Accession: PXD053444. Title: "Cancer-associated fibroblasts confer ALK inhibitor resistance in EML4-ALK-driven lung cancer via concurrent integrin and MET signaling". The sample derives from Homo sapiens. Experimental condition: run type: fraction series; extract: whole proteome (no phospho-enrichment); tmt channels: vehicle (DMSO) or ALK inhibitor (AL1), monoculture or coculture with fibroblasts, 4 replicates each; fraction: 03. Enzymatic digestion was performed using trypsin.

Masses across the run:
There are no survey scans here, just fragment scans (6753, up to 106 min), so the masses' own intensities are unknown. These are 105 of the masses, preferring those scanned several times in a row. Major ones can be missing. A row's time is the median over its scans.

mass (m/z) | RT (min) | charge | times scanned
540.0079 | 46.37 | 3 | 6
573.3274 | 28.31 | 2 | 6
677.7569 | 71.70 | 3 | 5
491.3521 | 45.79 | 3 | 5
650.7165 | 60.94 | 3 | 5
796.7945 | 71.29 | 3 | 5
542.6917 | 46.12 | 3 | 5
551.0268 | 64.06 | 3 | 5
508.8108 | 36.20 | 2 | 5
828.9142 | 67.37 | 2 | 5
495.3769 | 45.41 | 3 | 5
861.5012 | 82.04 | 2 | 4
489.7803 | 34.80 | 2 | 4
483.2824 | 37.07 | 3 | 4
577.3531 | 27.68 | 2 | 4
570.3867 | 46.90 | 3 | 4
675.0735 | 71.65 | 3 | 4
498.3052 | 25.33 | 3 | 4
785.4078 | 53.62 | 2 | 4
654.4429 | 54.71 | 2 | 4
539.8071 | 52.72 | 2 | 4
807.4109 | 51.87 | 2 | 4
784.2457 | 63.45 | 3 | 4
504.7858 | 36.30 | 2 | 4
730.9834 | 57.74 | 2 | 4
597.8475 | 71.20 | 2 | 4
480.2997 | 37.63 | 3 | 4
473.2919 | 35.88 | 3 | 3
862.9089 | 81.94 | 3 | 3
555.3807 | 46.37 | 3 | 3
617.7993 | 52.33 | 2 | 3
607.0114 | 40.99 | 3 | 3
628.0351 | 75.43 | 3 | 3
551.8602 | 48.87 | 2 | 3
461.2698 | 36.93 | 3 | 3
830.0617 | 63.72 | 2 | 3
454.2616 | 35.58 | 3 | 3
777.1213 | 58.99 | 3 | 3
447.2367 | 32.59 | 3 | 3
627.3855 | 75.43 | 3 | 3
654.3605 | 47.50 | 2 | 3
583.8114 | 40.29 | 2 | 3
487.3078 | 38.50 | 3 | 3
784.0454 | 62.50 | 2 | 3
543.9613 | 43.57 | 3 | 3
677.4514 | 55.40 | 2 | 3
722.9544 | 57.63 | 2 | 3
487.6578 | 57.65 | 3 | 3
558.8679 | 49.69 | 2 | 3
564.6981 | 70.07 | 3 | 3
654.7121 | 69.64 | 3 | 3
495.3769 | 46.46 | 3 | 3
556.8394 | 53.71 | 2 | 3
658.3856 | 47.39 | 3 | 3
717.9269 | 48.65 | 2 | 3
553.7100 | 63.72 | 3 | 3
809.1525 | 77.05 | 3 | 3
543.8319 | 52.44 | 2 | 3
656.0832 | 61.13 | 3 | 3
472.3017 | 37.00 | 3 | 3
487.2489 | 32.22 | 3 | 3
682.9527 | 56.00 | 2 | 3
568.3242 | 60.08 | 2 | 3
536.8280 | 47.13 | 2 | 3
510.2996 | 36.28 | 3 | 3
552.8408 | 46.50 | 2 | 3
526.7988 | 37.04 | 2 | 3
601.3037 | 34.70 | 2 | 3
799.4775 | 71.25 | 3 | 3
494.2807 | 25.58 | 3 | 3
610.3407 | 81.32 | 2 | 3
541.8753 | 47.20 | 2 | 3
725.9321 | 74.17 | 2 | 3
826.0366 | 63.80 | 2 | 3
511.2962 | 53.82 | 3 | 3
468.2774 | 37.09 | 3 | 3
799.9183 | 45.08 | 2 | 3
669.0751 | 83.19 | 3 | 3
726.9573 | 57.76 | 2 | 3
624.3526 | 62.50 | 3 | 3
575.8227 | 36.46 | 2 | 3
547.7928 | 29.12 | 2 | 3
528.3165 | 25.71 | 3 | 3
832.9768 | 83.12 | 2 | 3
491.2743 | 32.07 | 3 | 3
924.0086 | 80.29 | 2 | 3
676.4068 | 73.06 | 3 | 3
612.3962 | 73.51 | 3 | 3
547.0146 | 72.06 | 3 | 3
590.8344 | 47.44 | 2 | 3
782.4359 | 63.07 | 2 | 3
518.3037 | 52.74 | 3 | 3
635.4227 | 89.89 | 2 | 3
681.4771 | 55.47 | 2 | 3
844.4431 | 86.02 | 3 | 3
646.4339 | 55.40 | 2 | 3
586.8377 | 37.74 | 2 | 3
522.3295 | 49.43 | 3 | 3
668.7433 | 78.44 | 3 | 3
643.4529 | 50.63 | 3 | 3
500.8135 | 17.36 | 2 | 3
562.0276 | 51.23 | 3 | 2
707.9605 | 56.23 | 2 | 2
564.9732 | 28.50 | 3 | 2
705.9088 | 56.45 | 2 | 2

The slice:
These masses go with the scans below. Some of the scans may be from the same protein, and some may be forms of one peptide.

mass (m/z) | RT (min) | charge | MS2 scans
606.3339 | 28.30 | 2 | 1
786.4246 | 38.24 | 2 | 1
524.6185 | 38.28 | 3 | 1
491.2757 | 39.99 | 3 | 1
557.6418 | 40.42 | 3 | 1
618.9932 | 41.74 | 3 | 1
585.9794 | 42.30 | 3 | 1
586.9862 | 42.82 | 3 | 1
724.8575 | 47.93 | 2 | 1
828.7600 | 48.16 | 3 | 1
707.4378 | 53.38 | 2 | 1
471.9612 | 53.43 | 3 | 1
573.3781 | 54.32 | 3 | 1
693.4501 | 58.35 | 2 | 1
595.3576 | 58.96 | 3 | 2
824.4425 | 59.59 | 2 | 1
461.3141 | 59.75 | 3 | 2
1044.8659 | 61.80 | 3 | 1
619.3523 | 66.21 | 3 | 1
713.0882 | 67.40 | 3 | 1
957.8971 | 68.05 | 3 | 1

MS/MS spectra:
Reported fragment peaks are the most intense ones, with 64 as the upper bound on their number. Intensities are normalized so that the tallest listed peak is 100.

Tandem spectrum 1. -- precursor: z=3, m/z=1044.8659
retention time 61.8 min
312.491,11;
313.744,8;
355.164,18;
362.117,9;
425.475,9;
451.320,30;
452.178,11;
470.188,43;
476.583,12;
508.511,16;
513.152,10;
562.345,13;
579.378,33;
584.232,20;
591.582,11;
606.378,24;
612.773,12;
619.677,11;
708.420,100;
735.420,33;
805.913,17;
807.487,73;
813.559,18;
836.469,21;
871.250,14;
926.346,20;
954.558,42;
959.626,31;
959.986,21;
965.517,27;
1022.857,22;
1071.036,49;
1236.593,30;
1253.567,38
Peak labels: 451.320 y1 +K(tmtpro), 579.378 y2 +Q, 708.420 y3 +E, 807.487 y4 +V, 954.558 y5 +F, 606.378 b3 +(tmtpro)-TTV, 735.420 b4 +E, 836.469 b5 +T, 965.517 b6 +E, 1236.593 b9-H2O, 355.164 int(PEQ), 470.188 int(ENPE)
Ranking:
1. (tmtpro)-TTVETEDSSVENPEQDLFVEQK(tmtpro) (90%)
Protein: Microtubule-actin cross-linking factor 1, isoforms 1/2/3/4/5 (MACF1, Q9UPN3)

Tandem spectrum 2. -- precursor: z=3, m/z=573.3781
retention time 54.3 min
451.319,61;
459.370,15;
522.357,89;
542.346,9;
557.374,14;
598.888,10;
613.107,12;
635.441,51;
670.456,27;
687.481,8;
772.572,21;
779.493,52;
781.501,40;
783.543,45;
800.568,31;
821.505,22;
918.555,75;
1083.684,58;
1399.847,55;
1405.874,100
Peak labels: 451.319 y1 +K(tmtpro), 522.357 y2 +A, 635.441 y3 +L, 1083.684 b7, 542.346 b7^2+, 598.888 b8^2+ +L
Ranking:
1. (tmtpro)-DIRALIPLAK(tmtpro) (90%)
Protein: Transmembrane protein 132A (TMEM132A, Q24JP5)

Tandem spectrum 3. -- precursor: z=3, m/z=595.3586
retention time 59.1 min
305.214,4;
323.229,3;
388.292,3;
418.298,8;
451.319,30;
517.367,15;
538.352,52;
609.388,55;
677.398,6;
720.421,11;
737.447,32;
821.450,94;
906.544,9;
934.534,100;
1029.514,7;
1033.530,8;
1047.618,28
Peak labels: 451.319 y1 +K(tmtpro), 538.352 y2 +S, 609.388 y3 +A, 737.447 y4 +Q, 418.298 b1 +(tmtpro)-L, 517.367 b2 +V, 677.398 b3 +C(cam), 821.450 b5 +SG, 934.534 b6 +L, 1047.618 b7 +L, 720.421 y4-NH3, 906.544 a6, 305.214 tag ion
Ranking:
1. (tmtpro)-LVC(cam)SGLLQASK(tmtpro) (99%)
Protein: Prenylcysteine oxidase 1 (PCYOX1, Q9UHG3)

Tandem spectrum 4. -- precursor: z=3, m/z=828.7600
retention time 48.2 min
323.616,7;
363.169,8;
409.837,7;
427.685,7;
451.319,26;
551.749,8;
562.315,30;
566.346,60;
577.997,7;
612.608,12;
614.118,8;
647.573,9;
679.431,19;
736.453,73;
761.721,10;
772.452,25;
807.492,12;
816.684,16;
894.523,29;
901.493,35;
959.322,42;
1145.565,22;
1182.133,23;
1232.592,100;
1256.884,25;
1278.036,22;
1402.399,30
Peak labels: 451.319 y1 +K(tmtpro), 566.346 y2 +D, 679.431 y3 +L, 736.453 y4 +G, 807.492 y5 +A, 894.523 y6 +S, 562.315 b2 +(tmtpro)-QE, 772.452 b4 +PL, 901.493 b5 +E, 1145.565 b7 +ED, 1232.592 b8 +S
Ranking:
1. (tmtpro)-QEPLEEDSPSSSSAGLDK(tmtpro) (99%)
Protein: Fos-related antigen 2 (FOSL2, P15408)

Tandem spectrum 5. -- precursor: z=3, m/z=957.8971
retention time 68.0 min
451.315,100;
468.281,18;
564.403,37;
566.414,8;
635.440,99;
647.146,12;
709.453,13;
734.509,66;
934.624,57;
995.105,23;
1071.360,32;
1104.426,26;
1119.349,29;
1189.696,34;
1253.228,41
Peak labels: 451.315 y1 +K(tmtpro), 564.403 y2 +I, 635.440 y3 +A, 734.509 y4 +V, 934.624 y6 +SL, 468.281 b1 +(tmtpro)-Y, 1189.696 b7
Ranking:
1. (tmtpro)-YPLRNLQPASEYTVSLVAIK(tmtpro) selected as M+1 (90%)
Protein: Fibronectin (FN1, P02751)

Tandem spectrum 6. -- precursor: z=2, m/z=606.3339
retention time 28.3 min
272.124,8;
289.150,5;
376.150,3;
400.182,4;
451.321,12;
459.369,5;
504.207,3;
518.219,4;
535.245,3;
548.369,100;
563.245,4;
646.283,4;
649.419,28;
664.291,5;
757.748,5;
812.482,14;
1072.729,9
Peak labels: 451.321 y1 +K(tmtpro), 548.369 y2 +P, 649.419 y3 +T, 812.482 y4 +Y, 272.124 b3 +AAE, 400.182 b4 +Q, 563.245 b5 +Y, 664.291 b6 +T, 646.283 b6-H2O
Ranking:
1. AAEQYTPK(tmtpro) (99%)
Protein: Fatty acid synthase (FASN, P49327)

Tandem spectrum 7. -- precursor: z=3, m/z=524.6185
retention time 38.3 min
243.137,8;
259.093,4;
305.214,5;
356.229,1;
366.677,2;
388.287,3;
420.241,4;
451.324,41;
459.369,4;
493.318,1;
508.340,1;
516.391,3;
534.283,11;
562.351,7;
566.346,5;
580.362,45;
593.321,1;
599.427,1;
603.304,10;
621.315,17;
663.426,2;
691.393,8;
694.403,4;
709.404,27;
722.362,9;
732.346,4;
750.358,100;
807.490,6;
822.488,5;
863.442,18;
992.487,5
Peak labels: 451.324 y1 +K(tmtpro), 580.362 y2 +E, 709.404 y3 +E, 822.488 y4 +L, 420.241 b1 +(tmtpro)-D, 534.283 b2 +N, 621.315 b3 +S, 750.358 b4 +E, 863.442 b5 +L, 992.487 b6 +E, 562.351 y2-H2O, 691.393 y3-H2O, 603.304 b3-H2O, 732.346 b4-H2O, 593.321 a3, 722.362 a4, 259.093 int(EE), 305.214 tag ion
Ranking:
1. (tmtpro)-DNSELEEK(tmtpro) (99%)
Protein: DNA repair protein RAD50 (RAD50, Q92878)

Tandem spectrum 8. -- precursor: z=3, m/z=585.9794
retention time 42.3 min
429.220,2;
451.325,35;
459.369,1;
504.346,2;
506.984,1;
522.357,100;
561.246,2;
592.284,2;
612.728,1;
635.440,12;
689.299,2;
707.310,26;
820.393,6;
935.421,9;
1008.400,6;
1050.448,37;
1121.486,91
Peak labels: 451.325 y1 +K(tmtpro), 522.357 y2 +A, 635.440 y3 +I, 429.220 b4, 592.284 b5 +Y, 707.310 b6 +D, 820.393 b7 +I, 935.421 b8 +D, 1050.448 b9 +D, 1121.486 b10 +A, 561.246 b10^2+, 504.346 y2-H2O, 689.299 b6-H2O
Ranking:
1. SGRQYDIDDAIAK(tmtpro) (99%)
Protein: Plectin (PLEC, Q15149)

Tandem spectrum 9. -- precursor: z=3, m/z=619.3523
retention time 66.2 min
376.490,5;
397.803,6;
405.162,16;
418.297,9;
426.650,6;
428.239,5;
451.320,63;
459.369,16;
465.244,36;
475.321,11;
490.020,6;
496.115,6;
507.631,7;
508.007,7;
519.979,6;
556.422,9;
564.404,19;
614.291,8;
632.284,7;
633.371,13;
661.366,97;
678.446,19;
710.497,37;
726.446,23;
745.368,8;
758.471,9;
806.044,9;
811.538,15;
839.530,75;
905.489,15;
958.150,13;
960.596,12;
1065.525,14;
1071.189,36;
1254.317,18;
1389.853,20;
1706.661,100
Peak labels: 451.320 y1 +K(tmtpro), 564.404 y2 +I, 678.446 y3 +N, 465.244 b1 +(tmtpro)-C(cam), 661.366 b3 +PV, 905.489 b5 +PF, 1065.525 b6 +C(cam), 633.371 a3, 405.162 int(PFC(cam)), 632.284 int(PFC(cam)LN), 745.368 int(PFC(cam)LNI)
Ranking:
1. (tmtpro)-C(cam)PVPFC(cam)LNIK(tmtpro) (99%)
Protein: CREB-binding protein (CREBBP, Q92793) (or a close relative)

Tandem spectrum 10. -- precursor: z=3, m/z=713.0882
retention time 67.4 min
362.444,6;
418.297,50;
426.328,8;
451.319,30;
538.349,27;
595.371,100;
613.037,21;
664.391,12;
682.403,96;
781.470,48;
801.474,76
Peak labels: 451.319 y1 +K(tmtpro), 538.349 y2 +S, 595.371 y3 +G, 682.403 y4 +S, 781.470 y5 +V, 418.297 b1 +(tmtpro)-I, 801.474 b6, 664.391 y4-H2O
Ranking:
1. (tmtpro)-IPGTGALASAAAAVSGSK(tmtpro) (90%)
Protein: Reticulon-2 (RTN2, O75298)

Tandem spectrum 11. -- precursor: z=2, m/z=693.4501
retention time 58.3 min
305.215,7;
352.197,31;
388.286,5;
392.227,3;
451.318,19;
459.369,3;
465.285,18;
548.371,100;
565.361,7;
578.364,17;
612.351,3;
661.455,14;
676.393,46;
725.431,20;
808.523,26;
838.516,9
Peak labels: 451.318 y1 +K(tmtpro), 548.371 y2 +P, 661.455 y3 +L, 808.523 y4 +F, 352.197 b3 +THI, 465.285 b4 +L, 578.364 b5 +L, 725.431 b6 +F, 838.516 b7 +L, 305.215 tag ion
Ranking:
1. THILLFLPK(tmtpro) (90%)
Protein: Protein disulfide-isomerase (P4HB, P07237)

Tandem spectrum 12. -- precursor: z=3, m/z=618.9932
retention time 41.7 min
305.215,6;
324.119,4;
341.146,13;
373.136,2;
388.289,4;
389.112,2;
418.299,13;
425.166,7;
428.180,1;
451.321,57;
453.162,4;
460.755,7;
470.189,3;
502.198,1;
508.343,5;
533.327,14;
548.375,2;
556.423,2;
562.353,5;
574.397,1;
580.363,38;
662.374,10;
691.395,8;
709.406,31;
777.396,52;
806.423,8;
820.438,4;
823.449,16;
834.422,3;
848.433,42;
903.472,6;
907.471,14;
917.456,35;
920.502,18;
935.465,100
Peak labels: 451.321 y1 +K(tmtpro), 580.363 y2 +E, 709.406 y3 +E, 823.449 y4 +N, 920.502 y5 +P, 460.755 y5^2+, 418.299 b1 +(tmtpro)-L, 533.327 b2 +D, 662.374 b3 +E, 777.396 b4 +D, 848.433 b5 +A, 935.465 b6 +S, 562.353 y2-H2O, 691.395 y3-H2O, 806.423 y4-NH3, 903.472 y5-NH3, 917.456 b6-H2O, 820.438 a5, 907.471 a6, 341.146 int(PNE), 373.136 int(NEE), 428.180 int(SPNE), 470.189 int(PNEE), 305.215 tag ion
Ranking:
1. (tmtpro)-LDEDASPNEEK(tmtpro) (99%)
Protein: Kinesin light chain 2 (KLC2, Q9H0B6)

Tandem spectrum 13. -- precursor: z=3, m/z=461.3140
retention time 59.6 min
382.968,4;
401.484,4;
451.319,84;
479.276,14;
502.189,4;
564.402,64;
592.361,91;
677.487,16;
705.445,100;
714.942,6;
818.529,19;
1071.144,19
Peak labels: 451.319 y1 +K(tmtpro), 564.402 y2 +L, 677.487 y3 +I, 479.276 b2 +(tmtpro)-SS, 592.361 b3 +L, 705.445 b4 +I, 818.529 b5 +I
Ranking:
1. (tmtpro)-SSLIILK(tmtpro) (30%)
2. (tmtpro)-SSILIIK(tmtpro) (30%)
3. (tmtpro)-SSLIIIK(tmtpro) (30%)
I/L variants: identical fragment masses.
Protein: Titin (TTN, Q8WZ42) (or a close relative)

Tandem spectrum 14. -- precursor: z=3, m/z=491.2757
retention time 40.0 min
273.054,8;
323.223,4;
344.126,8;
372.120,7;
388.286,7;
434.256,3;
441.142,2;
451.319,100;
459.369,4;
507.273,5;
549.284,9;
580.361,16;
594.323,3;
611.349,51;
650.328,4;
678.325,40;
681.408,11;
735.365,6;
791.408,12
Peak labels: 451.319 y1 +K(tmtpro), 580.361 y2 +E, 681.408 y3 +T, 434.256 b1 +(tmtpro)-E, 549.284 b2 +D, 678.325 b3 +E, 791.408 b4 +I, 650.328 a3
Ranking:
1. (tmtpro)-EDEITEK(tmtpro) (95%)
Protein: Nucleolar protein 58 (NOP58, Q9Y2X3)

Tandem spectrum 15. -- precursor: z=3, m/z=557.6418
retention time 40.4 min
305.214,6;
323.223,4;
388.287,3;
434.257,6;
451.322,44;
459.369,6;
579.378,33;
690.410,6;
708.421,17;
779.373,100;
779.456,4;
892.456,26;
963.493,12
Peak labels: 451.322 y1 +K(tmtpro), 579.378 y2 +Q, 708.421 y3 +E, 779.456 y4 +A, 434.257 b1 +(tmtpro)-E, 779.373 b4 +ETD, 892.456 b5 +I, 963.493 b6 +A, 690.410 y3-H2O, 305.214 tag ion
Ranking:
1. (tmtpro)-EETDIAEQK(tmtpro) (99%)
Protein: CREB-binding protein (CREBBP, Q92793)

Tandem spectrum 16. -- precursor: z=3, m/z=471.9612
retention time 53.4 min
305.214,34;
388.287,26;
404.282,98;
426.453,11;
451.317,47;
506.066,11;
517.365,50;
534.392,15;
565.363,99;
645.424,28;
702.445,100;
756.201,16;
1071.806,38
Peak labels: 451.317 y1 +K(tmtpro), 565.363 y2 +N, 404.282 b1 +(tmtpro)-V, 517.365 b2 +L, 645.424 b3 +Q, 702.445 b4 +G, 305.214 tag ion
Ranking:
1. (tmtpro)-VLQGFNK(tmtpro) (99%)
Protein: Golgi-associated PDZ and coiled-coil motif-containing protein (GOPC, Q9HD26)

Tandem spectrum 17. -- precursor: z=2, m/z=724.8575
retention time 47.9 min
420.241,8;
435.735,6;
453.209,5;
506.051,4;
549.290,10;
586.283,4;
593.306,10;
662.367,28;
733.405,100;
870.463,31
Peak labels: 420.241 b1 +(tmtpro)-D, 662.367 b3 +EI, 733.405 b4 +A, 870.463 b5 +H, 435.735 b5^2+, 593.306 b8^2+ +ISD, 453.209 int(HISD)
Ranking:
1. (tmtpro)-DEIAHISDMN (99%)
Protein: Inhibitor of nuclear factor kappa-B kinase-interacting protein (IKBIP, Q70UQ0)

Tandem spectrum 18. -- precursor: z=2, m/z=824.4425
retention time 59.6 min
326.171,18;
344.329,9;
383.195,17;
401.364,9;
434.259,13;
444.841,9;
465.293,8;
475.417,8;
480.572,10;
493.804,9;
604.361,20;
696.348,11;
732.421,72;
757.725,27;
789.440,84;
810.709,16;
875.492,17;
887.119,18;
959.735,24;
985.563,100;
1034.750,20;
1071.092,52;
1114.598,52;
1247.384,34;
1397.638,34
Peak labels: 434.259 b1 +(tmtpro)-E, 604.361 b3 +GL, 732.421 b4 +Q, 789.440 b5 +G, 985.563 b7 +PV, 1114.598 b8 +E, 326.171 int(PVE)
Ranking:
1. (tmtpro)-EGLQGPVETESVV (99%)
Protein: Solute carrier family 45 member 4 (SLC45A4, Q5BKX6)

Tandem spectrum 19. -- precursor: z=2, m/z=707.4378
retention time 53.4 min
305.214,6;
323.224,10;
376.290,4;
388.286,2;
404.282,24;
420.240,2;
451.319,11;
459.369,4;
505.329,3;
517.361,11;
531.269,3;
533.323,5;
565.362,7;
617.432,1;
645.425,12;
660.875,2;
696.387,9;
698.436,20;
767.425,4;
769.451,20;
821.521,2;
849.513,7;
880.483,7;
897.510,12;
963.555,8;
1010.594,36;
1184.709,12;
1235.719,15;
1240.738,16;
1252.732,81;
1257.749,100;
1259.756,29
Same neutral mass as scan 16, at another charge and at about the same time. Shared peaks include that scan's b1, b2, b3, y1 and y2.
Peak labels: 451.319 y1 +K(tmtpro), 565.362 y2 +N, 769.451 y4 +GF, 897.510 y5 +Q, 1010.594 y6 +L, 404.282 b1 +(tmtpro)-V, 517.361 b2 +L, 645.425 b3 +Q, 849.513 b5 +GF, 963.555 b6 +N, 880.483 y5-NH3, 376.290 a1, 617.432 a3, 821.521 a5, 698.436 p-H2O^2+, 305.214 tag ion
Ranking:
1. (tmtpro)-VLQGFNK(tmtpro) (98%)
Protein: Golgi-associated PDZ and coiled-coil motif-containing protein (GOPC, Q9HD26)

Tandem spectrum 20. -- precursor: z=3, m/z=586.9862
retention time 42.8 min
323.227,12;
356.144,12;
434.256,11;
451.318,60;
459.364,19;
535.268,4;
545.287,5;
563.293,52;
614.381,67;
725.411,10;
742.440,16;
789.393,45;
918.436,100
Peak labels: 451.318 y1 +K(tmtpro), 614.381 y2 +Y, 742.440 y3 +Q, 434.256 b1 +(tmtpro)-E, 563.293 b2 +E, 789.393 b4 +PE, 918.436 b5 +E, 725.411 y3-NH3, 545.287 b2-H2O, 356.144 int(EPE)
Ranking:
1. (tmtpro)-EEPEEVQYK(tmtpro) (99%)
Protein: Focadhesin (FOCAD, Q5VW36)

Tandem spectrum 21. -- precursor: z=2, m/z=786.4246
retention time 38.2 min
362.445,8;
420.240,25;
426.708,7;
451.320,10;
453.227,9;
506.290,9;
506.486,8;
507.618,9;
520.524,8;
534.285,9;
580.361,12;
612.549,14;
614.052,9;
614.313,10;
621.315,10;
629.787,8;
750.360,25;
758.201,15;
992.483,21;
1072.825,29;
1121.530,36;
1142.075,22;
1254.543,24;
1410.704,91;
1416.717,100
Same neutral mass as scan 7, at another charge and at about the same time. Shared peaks include scan 7's b1, b2, b3, b4, b6, y1 and y2.
Peak labels: 451.320 y1 +K(tmtpro), 580.361 y2 +E, 420.240 b1 +(tmtpro)-D, 534.285 b2 +N, 621.315 b3 +S, 750.360 b4 +E, 992.483 b6 +LE, 1121.530 b7 +E, 506.290 a2
Ranking:
1. (tmtpro)-DNSELEEK(tmtpro) (99%)
Protein: DNA repair protein RAD50 (RAD50, Q92878)

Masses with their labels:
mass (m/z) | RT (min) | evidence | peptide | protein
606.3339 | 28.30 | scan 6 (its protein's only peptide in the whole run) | AAEQYTPK(tmtpro) | FASN (rests on one peptide)
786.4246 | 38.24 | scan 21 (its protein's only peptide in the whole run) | (tmtpro)-DNSELEEK(tmtpro) | RAD50 (rests on one peptide)
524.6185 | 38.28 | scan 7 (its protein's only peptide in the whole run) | (tmtpro)-DNSELEEK(tmtpro) | RAD50 (rests on one peptide)
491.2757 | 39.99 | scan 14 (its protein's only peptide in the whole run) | (tmtpro)-EDEITEK(tmtpro) | NOP58 (rests on one peptide)
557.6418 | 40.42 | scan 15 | (tmtpro)-EETDIAEQK(tmtpro) | CREBBP
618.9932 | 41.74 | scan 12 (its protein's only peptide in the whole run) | (tmtpro)-LDEDASPNEEK(tmtpro) | KLC2 (rests on one peptide)
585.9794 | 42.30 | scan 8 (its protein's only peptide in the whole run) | SGRQYDIDDAIAK(tmtpro) | PLEC (rests on one peptide)
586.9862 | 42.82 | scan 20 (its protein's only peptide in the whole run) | (tmtpro)-EEPEEVQYK(tmtpro) | FOCAD (rests on one peptide)
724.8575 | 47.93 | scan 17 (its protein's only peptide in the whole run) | (tmtpro)-DEIAHISDMN | IKBIP (rests on one peptide)
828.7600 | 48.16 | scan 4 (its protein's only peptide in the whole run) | (tmtpro)-QEPLEEDSPSSSSAGLDK(tmtpro) | FOSL2 (rests on one peptide)
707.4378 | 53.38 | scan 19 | (tmtpro)-VLQGFNK(tmtpro) | GOPC
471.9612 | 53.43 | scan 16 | (tmtpro)-VLQGFNK(tmtpro) | GOPC
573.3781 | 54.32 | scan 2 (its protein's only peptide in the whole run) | (tmtpro)-DIRALIPLAK(tmtpro) | TMEM132A (rests on one peptide)
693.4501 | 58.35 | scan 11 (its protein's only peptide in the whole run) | THILLFLPK(tmtpro) | P4HB (rests on one peptide)
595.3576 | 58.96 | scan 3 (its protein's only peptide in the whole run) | (tmtpro)-LVC(cam)SGLLQASK(tmtpro) | PCYOX1 (rests on one peptide)
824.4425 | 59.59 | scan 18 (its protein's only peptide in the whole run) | (tmtpro)-EGLQGPVETESVV | SLC45A4 (rests on one peptide)
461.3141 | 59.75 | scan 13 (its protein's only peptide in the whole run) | (tmtpro)-SSLIILK(tmtpro) (I or L uncertain) | TTN (or a close relative) (rests on one peptide)
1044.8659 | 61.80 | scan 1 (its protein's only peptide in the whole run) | (tmtpro)-TTVETEDSSVENPEQDLFVEQK(tmtpro) | MACF1 (rests on one peptide)
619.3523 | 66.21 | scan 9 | (tmtpro)-C(cam)PVPFC(cam)LNIK(tmtpro) | CREBBP (or a close relative)
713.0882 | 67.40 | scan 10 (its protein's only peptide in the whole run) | (tmtpro)-IPGTGALASAAAAVSGSK(tmtpro) | RTN2 (rests on one peptide)
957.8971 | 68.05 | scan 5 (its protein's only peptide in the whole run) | (tmtpro)-YPLRNLQPASEYTVSLVAIK(tmtpro) selected as M+1 | FN1 (rests on one peptide)

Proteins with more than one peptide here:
- Scans 9 and 15: 2 peptides of CREB-binding protein (CREBBP, Q92793). These scans cover residues 1034-1042 and 1838-1847 of its 2442 residues. 1 of the peptides could also come from a close relative.